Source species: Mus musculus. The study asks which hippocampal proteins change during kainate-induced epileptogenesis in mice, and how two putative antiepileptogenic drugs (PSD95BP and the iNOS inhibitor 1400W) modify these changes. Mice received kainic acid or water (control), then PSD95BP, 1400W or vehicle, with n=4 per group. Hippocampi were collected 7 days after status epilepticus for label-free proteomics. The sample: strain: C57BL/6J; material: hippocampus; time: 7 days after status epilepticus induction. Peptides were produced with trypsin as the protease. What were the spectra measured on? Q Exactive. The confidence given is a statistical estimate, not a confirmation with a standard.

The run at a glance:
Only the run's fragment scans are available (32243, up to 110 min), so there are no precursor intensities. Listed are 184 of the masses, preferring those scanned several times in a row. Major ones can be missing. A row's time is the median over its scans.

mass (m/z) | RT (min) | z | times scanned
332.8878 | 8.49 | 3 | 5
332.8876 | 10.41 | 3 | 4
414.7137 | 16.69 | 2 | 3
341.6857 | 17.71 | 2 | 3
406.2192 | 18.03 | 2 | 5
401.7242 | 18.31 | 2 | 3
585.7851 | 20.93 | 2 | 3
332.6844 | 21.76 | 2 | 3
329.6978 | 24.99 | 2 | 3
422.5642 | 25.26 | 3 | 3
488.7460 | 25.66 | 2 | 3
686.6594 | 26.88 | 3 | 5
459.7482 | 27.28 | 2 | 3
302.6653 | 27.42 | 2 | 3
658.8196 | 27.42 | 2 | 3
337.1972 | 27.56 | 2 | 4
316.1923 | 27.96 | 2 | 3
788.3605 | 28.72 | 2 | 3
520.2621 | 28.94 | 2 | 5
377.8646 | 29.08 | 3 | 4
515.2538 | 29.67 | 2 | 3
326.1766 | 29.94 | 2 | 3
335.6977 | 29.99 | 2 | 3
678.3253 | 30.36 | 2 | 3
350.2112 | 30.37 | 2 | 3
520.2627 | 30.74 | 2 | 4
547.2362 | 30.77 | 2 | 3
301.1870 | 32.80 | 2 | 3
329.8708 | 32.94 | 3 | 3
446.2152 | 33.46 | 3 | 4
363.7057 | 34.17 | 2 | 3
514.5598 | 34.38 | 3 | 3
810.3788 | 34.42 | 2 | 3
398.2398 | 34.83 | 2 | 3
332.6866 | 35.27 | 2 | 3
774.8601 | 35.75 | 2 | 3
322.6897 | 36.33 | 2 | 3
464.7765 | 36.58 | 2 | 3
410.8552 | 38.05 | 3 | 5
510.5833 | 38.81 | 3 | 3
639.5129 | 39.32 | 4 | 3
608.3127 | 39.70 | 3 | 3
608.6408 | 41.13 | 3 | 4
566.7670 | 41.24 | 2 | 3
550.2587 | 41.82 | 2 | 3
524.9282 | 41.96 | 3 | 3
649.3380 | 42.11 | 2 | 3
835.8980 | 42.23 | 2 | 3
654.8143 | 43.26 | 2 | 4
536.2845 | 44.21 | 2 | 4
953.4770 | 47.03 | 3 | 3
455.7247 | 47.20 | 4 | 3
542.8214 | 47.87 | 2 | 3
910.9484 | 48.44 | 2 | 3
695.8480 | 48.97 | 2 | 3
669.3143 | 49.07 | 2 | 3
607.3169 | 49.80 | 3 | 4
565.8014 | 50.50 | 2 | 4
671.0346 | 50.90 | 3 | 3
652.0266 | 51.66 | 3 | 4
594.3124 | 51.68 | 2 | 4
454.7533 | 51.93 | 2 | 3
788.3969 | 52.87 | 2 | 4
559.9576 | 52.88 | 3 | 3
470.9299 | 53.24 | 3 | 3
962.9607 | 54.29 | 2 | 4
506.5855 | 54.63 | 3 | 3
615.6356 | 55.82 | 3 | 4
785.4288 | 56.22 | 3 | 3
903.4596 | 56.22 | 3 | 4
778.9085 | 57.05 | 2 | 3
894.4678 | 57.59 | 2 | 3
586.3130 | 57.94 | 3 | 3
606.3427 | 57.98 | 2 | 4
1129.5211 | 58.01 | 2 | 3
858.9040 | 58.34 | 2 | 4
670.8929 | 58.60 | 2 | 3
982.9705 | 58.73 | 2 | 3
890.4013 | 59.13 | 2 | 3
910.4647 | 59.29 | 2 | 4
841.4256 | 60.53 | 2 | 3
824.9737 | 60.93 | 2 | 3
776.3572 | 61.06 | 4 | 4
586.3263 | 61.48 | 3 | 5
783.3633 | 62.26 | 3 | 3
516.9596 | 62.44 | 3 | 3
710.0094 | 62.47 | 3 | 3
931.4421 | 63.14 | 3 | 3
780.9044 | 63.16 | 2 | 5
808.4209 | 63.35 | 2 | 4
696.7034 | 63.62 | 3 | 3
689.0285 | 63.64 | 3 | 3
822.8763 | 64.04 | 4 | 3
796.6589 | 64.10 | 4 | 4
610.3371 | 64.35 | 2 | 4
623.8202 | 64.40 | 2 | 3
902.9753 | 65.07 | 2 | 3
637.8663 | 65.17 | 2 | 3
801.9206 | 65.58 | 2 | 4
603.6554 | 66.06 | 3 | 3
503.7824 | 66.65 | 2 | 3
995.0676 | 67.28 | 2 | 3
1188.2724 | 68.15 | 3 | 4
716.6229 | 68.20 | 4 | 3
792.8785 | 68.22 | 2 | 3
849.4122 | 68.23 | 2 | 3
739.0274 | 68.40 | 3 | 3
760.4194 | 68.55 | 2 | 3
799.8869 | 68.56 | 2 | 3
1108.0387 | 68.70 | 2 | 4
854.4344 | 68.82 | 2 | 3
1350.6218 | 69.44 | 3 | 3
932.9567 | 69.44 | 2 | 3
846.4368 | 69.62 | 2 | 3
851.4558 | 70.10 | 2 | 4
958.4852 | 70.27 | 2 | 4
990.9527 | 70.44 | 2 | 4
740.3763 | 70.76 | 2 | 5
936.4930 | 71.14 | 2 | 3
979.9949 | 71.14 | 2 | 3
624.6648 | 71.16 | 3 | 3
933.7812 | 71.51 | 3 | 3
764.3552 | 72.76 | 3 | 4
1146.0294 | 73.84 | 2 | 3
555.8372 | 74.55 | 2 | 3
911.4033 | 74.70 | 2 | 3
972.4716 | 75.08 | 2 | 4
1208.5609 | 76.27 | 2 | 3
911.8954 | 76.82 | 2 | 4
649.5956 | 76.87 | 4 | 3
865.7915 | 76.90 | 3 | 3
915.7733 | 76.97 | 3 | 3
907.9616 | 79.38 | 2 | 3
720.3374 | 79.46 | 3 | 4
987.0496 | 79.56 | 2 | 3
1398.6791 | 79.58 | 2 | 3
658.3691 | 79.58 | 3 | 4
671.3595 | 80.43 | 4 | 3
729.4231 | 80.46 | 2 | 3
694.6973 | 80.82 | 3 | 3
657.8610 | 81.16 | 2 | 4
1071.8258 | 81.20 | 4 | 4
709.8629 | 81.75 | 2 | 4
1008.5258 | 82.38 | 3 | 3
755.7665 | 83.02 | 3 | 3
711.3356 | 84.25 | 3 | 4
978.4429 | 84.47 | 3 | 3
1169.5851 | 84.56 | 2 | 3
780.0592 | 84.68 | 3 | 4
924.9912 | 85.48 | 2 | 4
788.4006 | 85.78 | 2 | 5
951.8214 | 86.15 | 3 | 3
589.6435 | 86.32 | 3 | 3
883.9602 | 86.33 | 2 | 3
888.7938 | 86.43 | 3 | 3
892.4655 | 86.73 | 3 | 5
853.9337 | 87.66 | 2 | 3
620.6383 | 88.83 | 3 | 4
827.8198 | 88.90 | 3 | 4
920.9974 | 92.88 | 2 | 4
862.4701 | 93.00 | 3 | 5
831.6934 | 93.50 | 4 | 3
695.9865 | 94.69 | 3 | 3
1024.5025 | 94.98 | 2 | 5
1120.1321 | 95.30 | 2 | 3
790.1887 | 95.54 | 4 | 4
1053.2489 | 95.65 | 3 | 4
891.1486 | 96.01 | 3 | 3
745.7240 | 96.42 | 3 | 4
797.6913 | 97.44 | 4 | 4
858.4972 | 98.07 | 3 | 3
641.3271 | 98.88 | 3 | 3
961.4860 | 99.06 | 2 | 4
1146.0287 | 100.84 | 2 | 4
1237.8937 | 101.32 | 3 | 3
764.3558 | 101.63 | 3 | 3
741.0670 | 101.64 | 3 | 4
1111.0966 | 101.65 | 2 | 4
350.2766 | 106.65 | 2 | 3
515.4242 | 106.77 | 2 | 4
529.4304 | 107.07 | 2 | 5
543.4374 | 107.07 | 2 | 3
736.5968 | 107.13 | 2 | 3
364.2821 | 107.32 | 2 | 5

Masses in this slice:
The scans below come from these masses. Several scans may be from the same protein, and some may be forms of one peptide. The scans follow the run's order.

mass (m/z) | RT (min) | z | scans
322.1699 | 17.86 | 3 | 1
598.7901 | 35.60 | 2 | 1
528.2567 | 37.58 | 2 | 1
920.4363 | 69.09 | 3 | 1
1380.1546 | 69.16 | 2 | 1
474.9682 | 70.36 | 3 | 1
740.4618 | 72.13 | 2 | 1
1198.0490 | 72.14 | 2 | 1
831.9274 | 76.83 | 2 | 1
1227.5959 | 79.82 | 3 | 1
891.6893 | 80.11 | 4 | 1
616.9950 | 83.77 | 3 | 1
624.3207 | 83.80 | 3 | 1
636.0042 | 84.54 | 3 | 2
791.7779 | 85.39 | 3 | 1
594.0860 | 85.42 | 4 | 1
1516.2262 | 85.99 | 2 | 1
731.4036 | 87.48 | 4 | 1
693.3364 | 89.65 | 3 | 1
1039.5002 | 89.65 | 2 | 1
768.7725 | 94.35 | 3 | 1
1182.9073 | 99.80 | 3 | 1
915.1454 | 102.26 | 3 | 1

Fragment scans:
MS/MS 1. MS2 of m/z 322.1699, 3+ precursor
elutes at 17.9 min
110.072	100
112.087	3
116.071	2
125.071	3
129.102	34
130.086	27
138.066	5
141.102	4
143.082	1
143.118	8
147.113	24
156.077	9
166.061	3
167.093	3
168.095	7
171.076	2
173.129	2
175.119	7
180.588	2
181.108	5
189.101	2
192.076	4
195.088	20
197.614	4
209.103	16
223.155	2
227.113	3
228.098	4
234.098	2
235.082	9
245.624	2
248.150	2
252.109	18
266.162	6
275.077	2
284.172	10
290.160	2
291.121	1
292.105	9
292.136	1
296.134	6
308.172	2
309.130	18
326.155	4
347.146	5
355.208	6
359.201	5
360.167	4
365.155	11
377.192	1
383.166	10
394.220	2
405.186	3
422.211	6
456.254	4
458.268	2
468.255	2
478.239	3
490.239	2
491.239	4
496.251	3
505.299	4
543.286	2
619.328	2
Annotated peaks:
y1 +K 147.113
y2 +H 284.172
y3 +A 355.208
y4 +T 456.254
y5 +S 543.286
b2 +NH 252.109
b3 +G 309.130
b4 +I 422.211
y1-H2O 129.102
y1-NH3 130.086
y2-H2O 266.162
b2-H2O 234.098
b2-NH3 235.082
b3-H2O 291.121
b3-NH3 292.105
b4-NH3 405.186
b5-H2O 491.239
a4 394.220
int(HG-CO) 167.093
int(AH-CO) 181.108
int(HG) 195.088
int(AH) 209.103
int(HGI) 308.172
imm(H) 110.072
What it could be: {"NHGISTAHK": "confident"}

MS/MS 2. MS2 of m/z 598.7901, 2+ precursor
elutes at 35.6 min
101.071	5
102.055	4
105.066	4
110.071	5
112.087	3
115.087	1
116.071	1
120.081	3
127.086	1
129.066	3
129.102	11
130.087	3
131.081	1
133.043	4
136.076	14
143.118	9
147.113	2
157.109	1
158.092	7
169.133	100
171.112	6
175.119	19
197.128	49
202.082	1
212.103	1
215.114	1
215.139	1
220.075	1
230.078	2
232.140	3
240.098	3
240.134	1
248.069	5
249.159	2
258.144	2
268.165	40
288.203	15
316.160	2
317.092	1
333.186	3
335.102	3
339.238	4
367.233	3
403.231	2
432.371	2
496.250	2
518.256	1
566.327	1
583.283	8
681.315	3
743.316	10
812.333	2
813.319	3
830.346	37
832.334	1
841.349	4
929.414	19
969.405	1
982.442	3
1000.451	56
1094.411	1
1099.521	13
Annotated peaks:
y1 +R 175.119
y2 +G 232.140
y3 +T 333.186
y4 +Y 496.250
y5 +S 583.283
y6 +C(cam) 743.316
y7 +S 830.346
y8 +V 929.414
y9 +A 1000.451
y10 +V 1099.521
b2 +PV 197.128
b3 +A 268.165
b4 +V 367.233
y1-H2O 157.109
y1-NH3 158.092
y2-NH3 215.114
y3-NH3 316.160
y7-H2O 812.333
y7-NH3 813.319
y9-H2O 982.442
a2 169.133
a4 339.238
int(VA-CO) 143.118
int(VA) 171.112
int(SC(cam)-CO) 220.075
int(AVS-H2O) 240.134
int(SC(cam)) 248.069
int(AVS) 258.144
int(SC(cam)S-H2O) 317.092
int(SC(cam)S) 335.102
imm(R-NH3) 112.087
imm(C(cam)) 133.043
imm(Y) 136.076
What it could be: {"PVAVSC(cam)SYTGR": "confident"}

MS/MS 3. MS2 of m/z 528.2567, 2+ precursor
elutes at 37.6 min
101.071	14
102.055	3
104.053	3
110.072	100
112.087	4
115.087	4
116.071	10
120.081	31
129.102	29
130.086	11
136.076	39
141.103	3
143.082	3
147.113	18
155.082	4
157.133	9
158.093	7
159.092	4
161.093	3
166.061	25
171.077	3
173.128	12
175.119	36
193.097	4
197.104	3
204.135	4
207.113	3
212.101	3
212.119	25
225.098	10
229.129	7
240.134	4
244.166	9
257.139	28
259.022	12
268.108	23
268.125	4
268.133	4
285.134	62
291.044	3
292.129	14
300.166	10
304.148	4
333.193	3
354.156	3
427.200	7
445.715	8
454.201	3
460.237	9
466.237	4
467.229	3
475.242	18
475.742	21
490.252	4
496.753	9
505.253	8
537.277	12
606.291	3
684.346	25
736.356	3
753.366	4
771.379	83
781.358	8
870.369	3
Annotated peaks:
y1 +R 175.119
y5 537.277
y6 +F 684.346
y7 +S 771.379
b2 +FH 285.134
y1-NH3 158.093
y2-NH3 229.129
y3-NH3 300.166
y7-H2O 753.366
y8-H2O 2+ 445.715
b3-H2O 354.156
a2 257.139
int(AA-CO) 115.087
int(AA) 143.082
int(HS-CO) 197.104
int(HS) 225.098
int(SFG) 292.129
imm(H) 110.072
imm(R-NH3) 112.087
imm(F) 120.081
imm(Y) 136.076
What it could be: {"FHSFGYAAR": "confident"}

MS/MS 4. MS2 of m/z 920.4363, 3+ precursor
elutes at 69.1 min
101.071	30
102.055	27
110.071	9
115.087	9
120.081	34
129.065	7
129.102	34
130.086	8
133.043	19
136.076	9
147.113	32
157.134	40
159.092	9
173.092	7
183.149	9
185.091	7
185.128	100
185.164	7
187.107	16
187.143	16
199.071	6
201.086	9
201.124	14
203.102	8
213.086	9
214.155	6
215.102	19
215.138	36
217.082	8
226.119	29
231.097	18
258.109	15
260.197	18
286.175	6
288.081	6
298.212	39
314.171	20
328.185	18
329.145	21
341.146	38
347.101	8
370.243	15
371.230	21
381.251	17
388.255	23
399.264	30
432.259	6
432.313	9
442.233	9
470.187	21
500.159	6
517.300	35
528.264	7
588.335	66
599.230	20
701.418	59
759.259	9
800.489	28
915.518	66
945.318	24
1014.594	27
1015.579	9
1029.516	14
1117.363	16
Annotated peaks:
y1 +K 147.113
y2 +L 260.197
y3 +Q 388.255
y4 +E 517.300
y5 +A 588.335
y6 +I 701.418
y7 +V 800.489
y8 +D 915.518
y9 +V 1014.594
b2 +AL 185.128
b3 +L 298.212
b4 +T 399.264
y1-H2O 129.102
y1-NH3 130.086
y3-H2O 370.243
y3-NH3 371.230
b4-H2O 381.251
a2 157.134
int(AE-CO) 173.092
int(VD-CO) 187.107
int(LT-CO) 187.143
int(DT-H2O) 199.071
int(AE) 201.086
int(TE-CO) 203.102
int(TE-H2O) 213.086
int(VD) 215.102
int(LT) 215.138
int(DT) 217.082
int(PQ) 226.119
int(TE) 231.097
int(EQ) 258.109
int(DGD) 288.081
int(VDV) 314.171
int(DVI) 328.185
int(AEQ) 329.145
int(PQD) 341.146
int(C(cam)AD) 347.101
int(IAEQ) 442.233
int(PQDE) 470.187
int(PQDEE) 599.230
int(PQDEEC(cam)) 759.259
imm(Q) 101.071
imm(E) 102.055
imm(C(cam)) 133.043
What it could be: {"ALLTPQDEEC(cam)ADGDTEVDVIAEQLK": "confident"}

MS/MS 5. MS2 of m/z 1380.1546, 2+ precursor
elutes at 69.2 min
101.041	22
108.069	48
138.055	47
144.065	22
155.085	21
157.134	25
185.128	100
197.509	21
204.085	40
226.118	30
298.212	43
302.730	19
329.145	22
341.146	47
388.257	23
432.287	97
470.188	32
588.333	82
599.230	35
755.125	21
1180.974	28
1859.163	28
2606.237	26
Same neutral mass as scan 4, in a different charge state and at about the same time. Recurring here: scan 4's b2, b3, y3 and y5.
Annotated peaks:
y3 +QLK 388.257
y5 +AE 588.333
b2 +AL 185.128
b3 +L 298.212
a2 157.134
int(AEQ) 329.145
int(PQD) 341.146
int(PQDE) 470.188
int(PQDEE) 599.230
What it could be: {"ALLTPQDEEC(cam)ADGDTEVDVIAEQLK": "possible"}

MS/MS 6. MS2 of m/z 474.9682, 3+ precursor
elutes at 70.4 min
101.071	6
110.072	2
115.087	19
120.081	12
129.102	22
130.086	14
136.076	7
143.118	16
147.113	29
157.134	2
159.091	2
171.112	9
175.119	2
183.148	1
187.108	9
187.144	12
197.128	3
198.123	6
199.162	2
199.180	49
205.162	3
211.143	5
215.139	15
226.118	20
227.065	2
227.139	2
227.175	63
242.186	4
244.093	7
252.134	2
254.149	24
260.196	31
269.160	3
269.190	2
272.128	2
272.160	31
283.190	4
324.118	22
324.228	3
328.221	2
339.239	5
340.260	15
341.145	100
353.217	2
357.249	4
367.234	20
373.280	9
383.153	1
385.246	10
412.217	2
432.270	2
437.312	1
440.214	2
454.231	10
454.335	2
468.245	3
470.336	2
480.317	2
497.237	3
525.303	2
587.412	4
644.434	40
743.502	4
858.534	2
Annotated peaks:
y1 +K 147.113
y2 +L 260.196
y3 +I 373.280
y3 2+ 187.144
y5 +LT 587.412
y6 +G 644.434
y7 +V 743.502
y8 +D 858.534
b2 +II 227.175
b3 +I 340.260
b4 +P 437.312
y1-H2O 129.102
y1-NH3 130.086
y2-H2O 242.186
a2 199.180
int(GLT-H2O) 254.149
int(GLT) 272.160
int(IIP) 324.228
int(LTI) 328.221
int(PQD) 341.145
int(GLTI) 385.246
int(PQDV) 440.214
int(IPQD) 454.231
int(PQDVG) 497.237
imm(Q) 101.071
What it could be: {"IIIPQDVGLTILK": "confident"}

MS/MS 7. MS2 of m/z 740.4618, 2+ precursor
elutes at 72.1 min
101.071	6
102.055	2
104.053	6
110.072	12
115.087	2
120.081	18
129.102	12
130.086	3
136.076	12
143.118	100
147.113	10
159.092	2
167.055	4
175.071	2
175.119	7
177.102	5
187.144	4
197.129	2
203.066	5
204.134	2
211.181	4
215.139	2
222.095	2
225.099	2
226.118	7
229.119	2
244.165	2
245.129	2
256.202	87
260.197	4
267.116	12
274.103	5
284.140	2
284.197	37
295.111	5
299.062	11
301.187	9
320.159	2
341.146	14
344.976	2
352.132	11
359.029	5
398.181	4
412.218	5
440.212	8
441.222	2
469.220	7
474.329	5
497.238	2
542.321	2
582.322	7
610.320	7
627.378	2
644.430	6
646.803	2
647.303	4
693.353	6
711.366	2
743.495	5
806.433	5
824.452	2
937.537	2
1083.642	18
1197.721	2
Relative to scan 6, the neutral mass is about 57.03 Da heavier. Shared peaks include that scan's y1, y2, y6 and y7. Moved by the same mass: that scan's b2 to 284.197.
Annotated peaks:
y1 +K 147.113
y2 +L 260.197
y4 +TI 474.329
y6 +GL 644.430
y7 +V 743.495
y10 +PQD 1083.642
y10 2+ 542.321
b2 +(cam)-II 284.197
y1-H2O 129.102
y1-NH3 130.086
a1 143.118
a2 256.202
int(LT-CO) 187.144
int(LT-H2O) 197.129
int(LT) 215.139
int(PQ) 226.118
int(PQD) 341.146
int(PQDV) 440.212
int(PQDVG) 497.238
int(PQDVGL) 610.320
imm(Q) 101.071
What it could be: {"(cam)-IIIPQDVGLTILK": "likely"}

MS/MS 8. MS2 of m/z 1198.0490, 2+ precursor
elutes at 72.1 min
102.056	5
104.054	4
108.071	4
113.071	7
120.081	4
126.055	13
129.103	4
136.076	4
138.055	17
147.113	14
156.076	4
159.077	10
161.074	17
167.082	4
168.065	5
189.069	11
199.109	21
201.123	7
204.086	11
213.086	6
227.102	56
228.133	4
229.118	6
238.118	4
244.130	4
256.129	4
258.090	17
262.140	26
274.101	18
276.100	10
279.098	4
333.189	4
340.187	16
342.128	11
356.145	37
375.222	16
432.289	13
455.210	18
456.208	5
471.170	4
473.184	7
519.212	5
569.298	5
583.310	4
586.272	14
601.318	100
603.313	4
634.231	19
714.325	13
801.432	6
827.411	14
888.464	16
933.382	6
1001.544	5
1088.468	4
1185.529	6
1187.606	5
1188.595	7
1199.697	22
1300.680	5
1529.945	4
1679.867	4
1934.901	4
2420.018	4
Annotated peaks:
y1 +K 147.113
y2 +D 262.140
y3 +I 375.222
y5 +PE 601.318
y7 +SL 801.432
y8 +S 888.464
y9 +L 1001.544
y11 +AD 1187.606
y12 +L 1300.680
b2 +GM 189.069
b3 +S 276.100
y1-H2O 129.103
y2-H2O 244.130
y5-H2O 583.310
b3-H2O 258.090
a2 161.074
int(SAD) 274.101
int(LPE) 340.187
int(DPE) 342.128
int(PEE) 356.145
int(PEID) 455.210
int(DPEE) 471.170
int(PEEYD) 634.231
imm(E) 102.056
imm(M) 104.054
imm(Y) 136.076
What it could be: {"GMSADPEEYDLADLSSLPEIDK": "confident"}

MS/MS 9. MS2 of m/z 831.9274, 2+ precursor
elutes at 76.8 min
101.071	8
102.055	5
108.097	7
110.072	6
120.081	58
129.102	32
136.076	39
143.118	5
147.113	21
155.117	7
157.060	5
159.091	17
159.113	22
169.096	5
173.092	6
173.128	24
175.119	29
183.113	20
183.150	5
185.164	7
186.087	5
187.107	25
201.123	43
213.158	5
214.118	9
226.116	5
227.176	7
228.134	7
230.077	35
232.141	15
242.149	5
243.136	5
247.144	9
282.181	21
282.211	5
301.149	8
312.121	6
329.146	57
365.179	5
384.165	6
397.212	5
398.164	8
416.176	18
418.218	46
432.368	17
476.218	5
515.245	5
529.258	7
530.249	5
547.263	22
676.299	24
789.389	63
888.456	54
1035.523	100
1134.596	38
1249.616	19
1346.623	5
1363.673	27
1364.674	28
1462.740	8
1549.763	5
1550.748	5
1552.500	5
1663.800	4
Annotated peaks:
y1 +R 175.119
y2 +G 232.141
y3 +W 418.218
y4 +E 547.263
y5 +E 676.299
y6 +I 789.389
y7 +V 888.456
y8 +F 1035.523
y9 +V 1134.596
y10 +D 1249.616
y11 +N 1363.673
y12 +V 1462.740
y13 +S 1549.763
b2 +LS 201.123
b5 +VND 529.258
y11-NH3 1346.623
b2-H2O 183.113
b3-H2O 282.181
b4-NH3 397.212
a2 173.128
int(SV-CO) 159.113
int(SV-H2O) 169.096
int(VI-CO) 185.164
int(SV) 187.107
int(VI) 213.158
int(VN) 214.118
int(ND) 230.077
int(IE) 243.136
int(VF) 247.144
int(SVN) 301.149
int(VND) 329.146
int(SVND) 416.176
imm(E) 102.055
imm(F) 120.081
imm(W) 159.091
y11 iso1 1364.674
What it could be: {"LSVNDVFVIEEWGR": "confident"}

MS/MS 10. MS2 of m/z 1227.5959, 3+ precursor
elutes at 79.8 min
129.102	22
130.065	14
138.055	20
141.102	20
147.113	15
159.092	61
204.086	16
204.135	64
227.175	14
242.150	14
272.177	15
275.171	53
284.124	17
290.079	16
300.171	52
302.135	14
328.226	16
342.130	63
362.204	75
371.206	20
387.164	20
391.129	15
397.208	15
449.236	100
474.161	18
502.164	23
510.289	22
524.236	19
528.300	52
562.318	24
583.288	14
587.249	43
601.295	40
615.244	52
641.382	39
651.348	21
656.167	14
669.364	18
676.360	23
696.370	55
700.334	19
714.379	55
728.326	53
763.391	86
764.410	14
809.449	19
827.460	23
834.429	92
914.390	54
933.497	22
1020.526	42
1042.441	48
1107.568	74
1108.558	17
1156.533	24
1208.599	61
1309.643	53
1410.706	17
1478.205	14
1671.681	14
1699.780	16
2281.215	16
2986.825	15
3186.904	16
Annotated peaks:
y1 +K 147.113
y2 +G 204.135
y3 +A 275.171
y4 +S 362.204
y5 +S 449.236
y6 +L 562.318
y7 +N 676.360
y8 +S 763.391
y9 +A 834.429
y10 +V 933.497
y11 +S 1020.526
y12 +S 1107.568
y13 +T 1208.599
y14 +T 1309.643
y15 +T 1410.706
y17 +C(cam)E 1699.780
b2 +LW 300.171
b3 +A 371.206
b5 +ET 601.295
b6 +L 714.379
b7 +L 827.460
y1-H2O 129.102
b5-H2O 583.288
b6-H2O 696.370
b7-H2O 809.449
a2 272.177
int(LL) 227.175
int(QI) 242.150
int(AET-H2O) 284.124
int(C(cam)E) 290.079
int(AET) 302.135
int(PED) 342.130
int(WAE) 387.164
int(C(cam)ET) 391.129
int(PEDC(cam)L) 615.244
int(PEDC(cam)LL) 728.326
imm(W) 159.092
What it could be: {"LWAETLLPEDC(cam)LLGEQIC(cam)ETTTSSVASNLSSAGK": "confident"}

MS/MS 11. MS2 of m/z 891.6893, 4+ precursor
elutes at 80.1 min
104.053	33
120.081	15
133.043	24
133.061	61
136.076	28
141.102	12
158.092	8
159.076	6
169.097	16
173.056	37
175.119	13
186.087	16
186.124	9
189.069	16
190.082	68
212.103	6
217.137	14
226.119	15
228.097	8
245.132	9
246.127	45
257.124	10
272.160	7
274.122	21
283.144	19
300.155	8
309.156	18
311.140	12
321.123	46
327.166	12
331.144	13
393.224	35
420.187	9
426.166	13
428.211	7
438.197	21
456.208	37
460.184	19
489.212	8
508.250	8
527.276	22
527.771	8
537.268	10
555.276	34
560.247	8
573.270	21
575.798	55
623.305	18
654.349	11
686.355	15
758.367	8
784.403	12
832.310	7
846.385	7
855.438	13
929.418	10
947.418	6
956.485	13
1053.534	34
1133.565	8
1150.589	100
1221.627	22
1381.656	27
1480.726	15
Annotated peaks:
y1 +R 175.119
y3 +FA 393.224
y4 +D 508.250
y6 +YI 784.403
y7 +A 855.438
y8 +T 956.485
y9 +P 1053.534
y9 2+ 527.276
y10 +P 1150.589
y10 2+ 575.798
y11 +A 1221.627
y12 +C(cam) 1381.656
y13 +V 1480.726
b2 +C(cam)L 274.122
b3 +G 331.144
b4 +E 460.184
b5 +L 573.270
b6 +I 686.355
b7 +C(cam) 846.385
y1-NH3 158.092
y10-NH3 1133.565
b8-H2O 929.418
a1 133.043
a2 246.127
int(PA-CO) 141.102
int(GT) 159.076
int(PA) 169.097
int(NA) 186.087
int(PAG) 226.119
int(NAA) 257.124
int(LGE) 300.155
int(PAGT) 327.166
int(PAGTE) 456.208
int(C(cam)TLN) 489.212
int(PAGTEV) 555.276
imm(F) 120.081
imm(Y) 136.076
What it could be: {"C(cam)LGELIC(cam)TLNAANVPAGTEVVC(cam)APPTAYIDFAR": "confident"}

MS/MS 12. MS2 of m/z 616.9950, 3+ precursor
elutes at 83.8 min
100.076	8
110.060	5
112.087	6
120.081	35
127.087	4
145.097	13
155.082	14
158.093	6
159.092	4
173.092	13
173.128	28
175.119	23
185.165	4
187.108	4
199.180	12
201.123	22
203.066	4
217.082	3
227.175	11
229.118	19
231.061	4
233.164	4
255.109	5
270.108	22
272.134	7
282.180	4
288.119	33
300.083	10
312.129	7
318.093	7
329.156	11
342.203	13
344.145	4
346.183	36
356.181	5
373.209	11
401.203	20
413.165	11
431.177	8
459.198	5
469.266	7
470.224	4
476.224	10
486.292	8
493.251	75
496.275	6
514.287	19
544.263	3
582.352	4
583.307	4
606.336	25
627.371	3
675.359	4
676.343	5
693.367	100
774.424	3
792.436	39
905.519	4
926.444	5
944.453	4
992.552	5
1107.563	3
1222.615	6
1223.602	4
Annotated peaks:
y1 +R 175.119
y3 +GN 346.183
y4 +F 493.251
y5 +L 606.336
y6 +S 693.367
y7 +V 792.436
y8 +L 905.519
y9 +S 992.552
y11 +DD 1222.615
b2 +AT 173.092
b3 +D 288.119
b4 +L 401.203
b5 +L 514.287
b6 +L 627.371
b9 +DDS 944.453
y1-NH3 158.093
y2-NH3 272.134
y3-NH3 329.156
y4-NH3 476.224
y6-H2O 675.359
y6-NH3 676.343
y7-H2O 774.424
b2-H2O 155.082
b3-H2O 270.108
b5-H2O 496.275
b9-H2O 926.444
a2 145.097
a4 373.209
a5 486.292
int(SL-CO) 173.128
int(VS) 187.108
int(LL-CO) 199.180
int(SL) 201.123
int(DS) 203.066
int(TD) 217.082
int(LL) 227.175
int(DL) 229.118
int(DD) 231.061
int(DDS-H2O) 300.083
int(DDS) 318.093
int(DLL) 342.203
int(LDD) 344.145
int(LDDS) 431.177
imm(R-NH3) 112.087
imm(F) 120.081
What it could be: {"ATDLLLDDSLVSLFGNR": "confident"}

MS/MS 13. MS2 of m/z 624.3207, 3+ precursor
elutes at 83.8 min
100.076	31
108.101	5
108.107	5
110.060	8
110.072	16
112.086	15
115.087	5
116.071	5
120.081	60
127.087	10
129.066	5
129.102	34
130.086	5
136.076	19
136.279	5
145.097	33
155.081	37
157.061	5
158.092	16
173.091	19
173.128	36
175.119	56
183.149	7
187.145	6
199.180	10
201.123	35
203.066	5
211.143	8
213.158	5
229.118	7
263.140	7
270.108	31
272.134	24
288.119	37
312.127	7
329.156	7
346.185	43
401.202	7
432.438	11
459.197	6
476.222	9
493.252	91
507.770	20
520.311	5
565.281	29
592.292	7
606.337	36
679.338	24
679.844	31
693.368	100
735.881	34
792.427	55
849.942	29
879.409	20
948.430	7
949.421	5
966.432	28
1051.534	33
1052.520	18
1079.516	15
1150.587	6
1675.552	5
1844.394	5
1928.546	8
Relative to scan 12, the neutral mass is about 21.98 Da heavier. Recurring here: scan 12's b3, b4, y1, y3, y4, y5, y6 and y7. Shifted by that mass: scan 12's b9 to 966.432.
Annotated peaks:
y1 +R 175.119
y3 +GN 346.185
y4 +F 493.252
y5 +L 606.337
y6 +S 693.368
y7 +V 792.427
y10 2+ +D(na)SL 565.281
y12 2+ +LD 679.338
y13 2+ +L 735.881
y15 2+ +DL 849.942
b2 +AT 173.091
b3 +D 288.119
b4 +L 401.202
b8 879.409
b9 +S 966.432
b10 +L 1079.516
y1-NH3 158.092
y2-NH3 272.134
y3-NH3 329.156
y4-NH3 476.222
b2-H2O 155.081
b3-H2O 270.108
b9-H2O 948.430
a2 145.097
a10 1051.534
int(SL-CO) 173.128
int(SL) 201.123
int(LV) 213.158
int(DL) 229.118
imm(R-NH3) 112.086
imm(F) 120.081
y12 2+ iso1 679.844
What it could be: {"ATDLLLDDSLVSLFGNR + a sodium ion in place of a proton (+21.982 Da) (site open)": "probable"}

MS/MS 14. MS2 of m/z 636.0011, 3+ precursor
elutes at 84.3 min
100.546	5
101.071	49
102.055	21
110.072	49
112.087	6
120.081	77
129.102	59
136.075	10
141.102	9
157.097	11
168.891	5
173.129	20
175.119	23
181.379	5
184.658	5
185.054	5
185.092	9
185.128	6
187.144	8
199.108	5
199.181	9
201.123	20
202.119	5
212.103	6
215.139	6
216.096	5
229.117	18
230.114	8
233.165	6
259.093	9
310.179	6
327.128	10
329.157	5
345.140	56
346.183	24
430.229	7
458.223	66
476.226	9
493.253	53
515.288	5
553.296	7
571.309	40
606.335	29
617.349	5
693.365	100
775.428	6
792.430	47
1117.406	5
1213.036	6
Relative to scan 12, this peptide measures about 57.02 Da heavier. The peaks in common include that scan's y1, y3, y4, y5, y6 and y7. Moved by the same mass: scan 12's b2 to 230.114, b3 to 345.140, b4 to 458.223, b5 to 571.309.
Annotated peaks:
y1 +R 175.119
y3 +GN 346.183
y4 +F 493.253
y5 +L 606.335
y6 +S 693.365
y7 +V 792.430
b2 +(cam)-AT 230.114
b3 +D 345.140
b4 +L 458.223
b5 +L 571.309
y3-NH3 329.157
y4-NH3 476.226
b2-H2O 212.103
b3-H2O 327.128
b5-H2O 553.296
a1 101.071
a2 202.119
a4 430.229
int(SL-CO) 173.129
int(SL) 201.123
int(DL) 229.117
imm(R-NH3) 112.087
imm(F) 120.081
What it could be: {"(cam)-ATDLLLDDSLVSLFGNR": "likely"}

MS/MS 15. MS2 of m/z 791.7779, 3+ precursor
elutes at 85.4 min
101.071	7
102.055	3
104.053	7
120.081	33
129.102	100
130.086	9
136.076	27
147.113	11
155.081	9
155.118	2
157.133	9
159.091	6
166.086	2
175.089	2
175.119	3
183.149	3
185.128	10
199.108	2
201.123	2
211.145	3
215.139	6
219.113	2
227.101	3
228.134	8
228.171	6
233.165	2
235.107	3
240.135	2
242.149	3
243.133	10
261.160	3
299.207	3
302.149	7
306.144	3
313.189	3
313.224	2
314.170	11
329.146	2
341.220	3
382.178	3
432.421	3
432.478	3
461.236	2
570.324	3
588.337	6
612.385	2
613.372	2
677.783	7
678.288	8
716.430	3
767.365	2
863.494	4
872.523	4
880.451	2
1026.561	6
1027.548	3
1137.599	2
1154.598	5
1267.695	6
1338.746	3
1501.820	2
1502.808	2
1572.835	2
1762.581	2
Annotated peaks:
y1 +K 147.113
y5 588.337
y6 +K 716.430
y7 +F 863.494
y8 +Y 1026.561
y9 +Q 1154.598
y10 +L 1267.695
y11 +A 1338.746
y12 +Y 1501.820
y13 +A 1572.835
b2 +VK 228.171
b3 +A 299.207
b8 872.523
y1-H2O 129.102
y1-NH3 130.086
y3-H2O 313.224
y5-H2O 570.324
y9-NH3 1137.599
b2-NH3 211.145
int(AYA) 306.144
int(ALQ) 313.189
int(ALE) 314.170
int(EQA) 329.146
int(FAY) 382.178
int(EIFA) 461.236
imm(Q) 101.071
imm(E) 102.055
imm(F) 120.081
imm(Y) 136.076
What it could be: {"VKALEIFAYALQYFKEQALK": "confident"}

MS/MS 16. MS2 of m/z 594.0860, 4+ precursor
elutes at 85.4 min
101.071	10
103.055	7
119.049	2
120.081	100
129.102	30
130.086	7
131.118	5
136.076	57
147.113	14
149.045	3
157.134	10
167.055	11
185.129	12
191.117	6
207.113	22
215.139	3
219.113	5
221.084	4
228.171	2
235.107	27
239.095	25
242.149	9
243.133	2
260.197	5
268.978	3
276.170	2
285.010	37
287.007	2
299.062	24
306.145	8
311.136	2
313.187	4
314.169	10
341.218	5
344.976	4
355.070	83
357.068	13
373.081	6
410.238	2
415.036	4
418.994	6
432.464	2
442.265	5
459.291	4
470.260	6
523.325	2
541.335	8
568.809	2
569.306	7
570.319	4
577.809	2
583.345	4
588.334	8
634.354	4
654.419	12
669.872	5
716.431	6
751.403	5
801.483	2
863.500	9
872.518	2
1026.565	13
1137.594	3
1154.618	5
Same neutral mass as scan 15, at another charge and at about the same time. Shared peaks include scan 15's b2, b8, y1, y5, y6, y7, y8 and y9.
Annotated peaks:
y1 +K 147.113
y2 +L 260.197
y4 +QA 459.291
y5 +E 588.334
y6 +K 716.431
y7 +F 863.500
y8 +Y 1026.565
y9 +Q 1154.618
y9 2+ 577.809
y10 2+ +L 634.354
y11 2+ +A 669.872
y12 2+ +Y 751.403
b2 +VK 228.171
b5 +ALE 541.335
b6 +I 654.419
b7 +F 801.483
b8 +A 872.518
y1-H2O 129.102
y1-NH3 130.086
y4-NH3 442.265
y5-H2O 570.319
y9-NH3 1137.594
y9-H2O 2+ 568.809
y9-NH3 2+ 569.306
b5-H2O 523.325
int(AL-CO) 157.134
int(AL) 185.129
int(FA-CO) 191.117
int(AY-CO) 207.113
int(LE-CO) 215.139
int(FA) 219.113
int(AY) 235.107
int(LQ) 242.149
int(LE) 243.133
int(FK) 276.170
int(AYA) 306.145
int(YF) 311.136
int(ALQ) 313.187
int(ALE) 314.169
imm(Q) 101.071
imm(F) 120.081
imm(Y) 136.076
What it could be: {"VKALEIFAYALQYFKEQALK": "confident"}

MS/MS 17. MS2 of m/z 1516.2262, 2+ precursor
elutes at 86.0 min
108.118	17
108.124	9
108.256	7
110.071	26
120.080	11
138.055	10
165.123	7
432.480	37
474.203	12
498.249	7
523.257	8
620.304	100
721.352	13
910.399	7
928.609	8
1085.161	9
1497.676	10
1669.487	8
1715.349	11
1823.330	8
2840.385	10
Annotated peaks:
y5 523.257
y6 +P 620.304
y7 +T 721.352
b5 498.249
imm(H) 110.071
imm(F) 120.080
What it could be: {"GVFHGIENFINEASYMSILGMTPGFGDK": "possible"}

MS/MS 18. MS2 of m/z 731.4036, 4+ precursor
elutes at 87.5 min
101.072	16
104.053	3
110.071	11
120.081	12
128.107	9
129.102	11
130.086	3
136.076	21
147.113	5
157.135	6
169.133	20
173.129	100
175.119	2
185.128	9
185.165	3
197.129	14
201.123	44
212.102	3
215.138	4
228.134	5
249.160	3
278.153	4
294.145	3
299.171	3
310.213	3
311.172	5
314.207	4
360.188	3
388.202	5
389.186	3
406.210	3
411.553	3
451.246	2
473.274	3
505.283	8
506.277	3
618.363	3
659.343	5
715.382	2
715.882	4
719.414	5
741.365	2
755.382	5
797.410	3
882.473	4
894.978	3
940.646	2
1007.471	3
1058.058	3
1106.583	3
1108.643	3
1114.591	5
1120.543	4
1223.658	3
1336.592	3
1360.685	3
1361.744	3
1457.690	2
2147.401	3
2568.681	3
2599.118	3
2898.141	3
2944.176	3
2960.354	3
Annotated peaks:
y1 +K 147.113
y2 +M 278.153
y3 +Q 406.210
y4 +V 505.283
y5 +I 618.363
y6 +T 719.414
y7 +Y 882.473
y9 +IL 1108.643
y10 +D 1223.658
y17 2+ 1058.058
y18 2+ +L 1114.591
y23 2+ 1361.744
b2 +TV 201.123
b3 +I 314.207
y1-H2O 129.102
y1-NH3 130.086
y3-H2O 388.202
y3-NH3 389.186
a2 173.129
int(IA-CO) 157.135
int(PV-CO) 169.133
int(IA) 185.128
int(PV) 197.129
int(NP) 212.102
int(TI) 215.138
int(LN) 228.134
int(IAN) 299.171
int(PVL) 310.213
int(NPV) 311.172
int(PVLY) 473.274
imm(Q) 101.072
imm(M) 104.053
imm(H) 110.071
imm(Y) 136.076
What it could be: {"TVIANPVLYLNNHIHDILYTIVQMK": "confident"}

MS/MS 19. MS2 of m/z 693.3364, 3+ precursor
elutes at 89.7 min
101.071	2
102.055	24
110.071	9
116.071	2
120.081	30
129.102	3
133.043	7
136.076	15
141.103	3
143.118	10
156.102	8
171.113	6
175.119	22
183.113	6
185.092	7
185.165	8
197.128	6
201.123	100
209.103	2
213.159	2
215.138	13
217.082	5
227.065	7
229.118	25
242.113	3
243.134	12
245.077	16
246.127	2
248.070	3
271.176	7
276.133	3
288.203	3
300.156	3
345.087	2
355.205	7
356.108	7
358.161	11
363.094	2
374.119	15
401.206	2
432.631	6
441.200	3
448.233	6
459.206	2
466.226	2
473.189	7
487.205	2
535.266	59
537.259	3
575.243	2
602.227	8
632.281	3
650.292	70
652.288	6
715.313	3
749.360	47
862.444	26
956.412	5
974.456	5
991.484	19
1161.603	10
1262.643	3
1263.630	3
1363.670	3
Annotated peaks:
y1 +R 175.119
y2 +I 288.203
y3 +C(cam) 448.233
y4 +S 535.266
y5 +D 650.292
y6 +V 749.360
y7 +L 862.444
y8 +E 991.484
y10 +GL 1161.603
y11 +T 1262.643
b2 +DI 229.118
b3 +E 358.161
b4 +D 473.189
b5 +E 602.227
b6 +L 715.313
y2-NH3 271.176
y5-H2O 632.281
y8-NH3 974.456
b9-H2O 956.412
a2 201.123
int(GL-CO) 143.118
int(GL) 171.113
int(LV-CO) 185.165
int(LT-H2O) 197.128
int(LV) 213.159
int(LT) 215.138
int(ED-CO) 217.082
int(ED-H2O) 227.065
int(IE) 243.134
int(ED) 245.077
int(SC(cam)) 248.070
int(GLE) 300.156
int(DSC(cam)-H2O) 345.087
int(EDE-H2O) 356.108
int(DSC(cam)) 363.094
int(EDE) 374.119
int(DELT) 459.206
int(IEDE) 487.205
imm(E) 102.055
imm(C(cam)) 133.043
What it could be: {"DIEDELTTGLELVDSC(cam)IR": "confident"}

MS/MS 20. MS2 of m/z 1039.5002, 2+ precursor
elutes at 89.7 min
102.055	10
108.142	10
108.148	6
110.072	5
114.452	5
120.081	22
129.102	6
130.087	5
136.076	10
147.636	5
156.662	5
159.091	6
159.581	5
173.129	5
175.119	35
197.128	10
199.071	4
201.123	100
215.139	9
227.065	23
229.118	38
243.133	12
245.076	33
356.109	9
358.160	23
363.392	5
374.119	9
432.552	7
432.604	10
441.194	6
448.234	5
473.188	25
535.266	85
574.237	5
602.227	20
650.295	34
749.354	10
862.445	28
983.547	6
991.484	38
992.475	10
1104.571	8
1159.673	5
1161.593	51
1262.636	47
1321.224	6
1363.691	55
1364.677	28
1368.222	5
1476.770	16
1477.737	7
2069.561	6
The same neutral mass as scan 19, in a different charge state and at about the same time. Shared peaks include scan 19's y3, y4, y5, y6, y7, y8, y10 and y11.
Annotated peaks:
y1 +R 175.119
y3 +C(cam)I 448.234
y4 +S 535.266
y5 +D 650.295
y6 +V 749.354
y7 +L 862.445
y8 +E 991.484
y9 +L 1104.571
y10 +G 1161.593
y11 +T 1262.636
y12 +T 1363.691
y13 +L 1476.770
b2 +DI 229.118
b3 +E 358.160
b4 +D 473.188
b5 +E 602.227
a2 201.123
a5 574.237
int(LT-H2O) 197.128
int(LT) 215.139
int(ED-H2O) 227.065
int(IE) 243.133
int(ED) 245.076
int(EDE-H2O) 356.109
int(EDE) 374.119
imm(E) 102.055
What it could be: {"DIEDELTTGLELVDSC(cam)IR": "confident"}

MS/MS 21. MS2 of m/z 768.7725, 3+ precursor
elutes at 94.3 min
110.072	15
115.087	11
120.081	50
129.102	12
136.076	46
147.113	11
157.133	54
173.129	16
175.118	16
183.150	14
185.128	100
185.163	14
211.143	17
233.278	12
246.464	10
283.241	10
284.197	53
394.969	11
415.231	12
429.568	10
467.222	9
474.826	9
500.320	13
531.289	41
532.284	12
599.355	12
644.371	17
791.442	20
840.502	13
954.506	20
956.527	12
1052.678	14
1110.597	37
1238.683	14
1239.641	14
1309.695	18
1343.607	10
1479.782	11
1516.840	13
Annotated peaks:
y1 +R 175.118
y5 531.289
y6 +I 644.371
y7 +F 791.442
y8 +Y 954.506
y10 +GV 1110.597
y12 +AQ 1309.695
y14 +GI 1479.782
b2 +AL 185.128
b3 +V 284.197
a2 157.133
int(PL-CO) 183.150
int(PL) 211.143
int(PLFG) 415.231
int(PLFGIA) 599.355
imm(F) 120.081
imm(Y) 136.076
What it could be: {"ALVIAPLFGIAQGVYFIGIGER": "probable"}

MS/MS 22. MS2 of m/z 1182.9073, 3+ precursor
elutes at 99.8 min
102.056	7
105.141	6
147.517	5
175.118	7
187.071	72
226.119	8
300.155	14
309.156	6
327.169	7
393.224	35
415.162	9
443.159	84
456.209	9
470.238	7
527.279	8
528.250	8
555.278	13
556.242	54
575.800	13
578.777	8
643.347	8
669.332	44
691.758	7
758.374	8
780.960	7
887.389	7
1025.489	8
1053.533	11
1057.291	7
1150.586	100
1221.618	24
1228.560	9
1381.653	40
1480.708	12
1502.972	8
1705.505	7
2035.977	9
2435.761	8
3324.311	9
Annotated peaks:
y1 +R 175.118
y3 +FA 393.224
y9 1053.533
y10 +P 1150.586
y10 2+ 575.800
y11 +A 1221.618
y12 +C(cam) 1381.653
y13 +V 1480.708
b4 443.159
b5 +L 556.242
b6 +I 669.332
b11 1228.560
y8-NH3 2+ 470.238
b9-H2O 1025.489
a4 415.162
a5 528.250
int(GE) 187.071
int(PAG) 226.119
int(LGE) 300.155
int(PAGTE) 456.209
int(PAGTEV) 555.278
int(PPTAYI) 643.347
imm(E) 102.056
What it could be: {"C(pyrocam)LGELIC(cam)TLNAANVPAGTEVVC(cam)APPTAYIDFAR": "unlikely"}

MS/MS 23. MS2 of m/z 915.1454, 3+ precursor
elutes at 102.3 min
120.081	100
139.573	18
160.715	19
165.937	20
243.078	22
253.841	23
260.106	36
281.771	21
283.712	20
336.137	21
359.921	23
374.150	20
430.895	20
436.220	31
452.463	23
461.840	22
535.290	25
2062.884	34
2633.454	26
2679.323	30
Annotated peaks:
y4 436.220
y5 +V 535.290
b2 +VC(cam) 260.106
b3 +N 374.150
imm(F) 120.081
What it could be: {"VC(cam)NILTTLQNAFITSANTFVVGMTK": "possible"}

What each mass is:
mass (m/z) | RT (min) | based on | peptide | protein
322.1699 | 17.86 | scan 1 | NHGISTAHK | Acp1
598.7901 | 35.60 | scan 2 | PVAVSC(cam)SYTGR | Dmxl2
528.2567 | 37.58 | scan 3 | FHSFGYAAR | Hspa12a
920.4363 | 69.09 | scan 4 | ALLTPQDEEC(cam)ADGDTEVDVIAEQLK | Dmxl2
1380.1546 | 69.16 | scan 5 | ALLTPQDEEC(cam)ADGDTEVDVIAEQLK (uncertain) | Dmxl2, if the peptide is right
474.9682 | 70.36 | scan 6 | IIIPQDVGLTILK | Hspa12a
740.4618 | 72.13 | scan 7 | (cam)-IIIPQDVGLTILK (uncertain) | Hspa12a, if the peptide is right
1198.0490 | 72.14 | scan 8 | GMSADPEEYDLADLSSLPEIDK | Por
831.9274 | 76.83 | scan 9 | LSVNDVFVIEEWGR | Prdx5
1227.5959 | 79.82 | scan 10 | LWAETLLPEDC(cam)LLGEQIC(cam)ETTTSSVASNLSSAGK | Dmxl2
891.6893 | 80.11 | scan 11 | C(cam)LGELIC(cam)TLNAANVPAGTEVVC(cam)APPTAYIDFAR | Tpi1
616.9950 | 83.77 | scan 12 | ATDLLLDDSLVSLFGNR | Prdx5
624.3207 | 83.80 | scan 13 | ATDLLLDDSLVSLFGNR plus a sodium ion in place of a proton (+21.982 Da), site not determined | Prdx5
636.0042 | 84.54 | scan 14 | (cam)-ATDLLLDDSLVSLFGNR (uncertain) | Prdx5, if the peptide is right
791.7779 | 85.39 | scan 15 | VKALEIFAYALQYFKEQALK | Hspa12a
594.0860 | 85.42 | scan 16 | VKALEIFAYALQYFKEQALK | Hspa12a
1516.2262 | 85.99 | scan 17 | GVFHGIENFINEASYMSILGMTPGFGDK (uncertain) | Glud1, if the peptide is right
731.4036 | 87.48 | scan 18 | TVIANPVLYLNNHIHDILYTIVQMK | Dmxl2
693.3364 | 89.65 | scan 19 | DIEDELTTGLELVDSC(cam)IR | Ctnnd2
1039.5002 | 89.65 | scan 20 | DIEDELTTGLELVDSC(cam)IR | Ctnnd2
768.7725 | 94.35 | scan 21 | ALVIAPLFGIAQGVYFIGIGER | Slc25a18
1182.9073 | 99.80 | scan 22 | C(pyrocam)LGELIC(cam)TLNAANVPAGTEVVC(cam)APPTAYIDFAR (only a guess) | Tpi1, if the peptide is right
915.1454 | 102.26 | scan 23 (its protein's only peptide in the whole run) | VC(cam)NILTTLQNAFITSANTFVVGMTK (uncertain) | Nwd2, if the peptide is right (rests on one peptide)

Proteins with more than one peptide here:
- Scans 2, 4, 10 and 18: 4 peptides of DmX-like protein 2 (Dmxl2, Q8BPN8). These scans cover residues 267-300, 1072-1082, 2014-2038 and 2212-2236 of its 3032 residues. Scan 5 may belong here too.
- Scans 3, 6, 15 and 16: 3 peptides of Heat shock 70 kDa protein 12A (Hspa12a, Q8K0U4). These scans cover residues 111-119, 163-182 and 504-516 of its 675 residues. Scan 7 may belong here too.
- Scans 9, 12 and 13: 2 peptides of Peroxiredoxin-5, mitochondrial (Prdx5, P99029). These scans cover residues 122-135 and 156-172 of its 210 residues. Scan 14 may belong here too.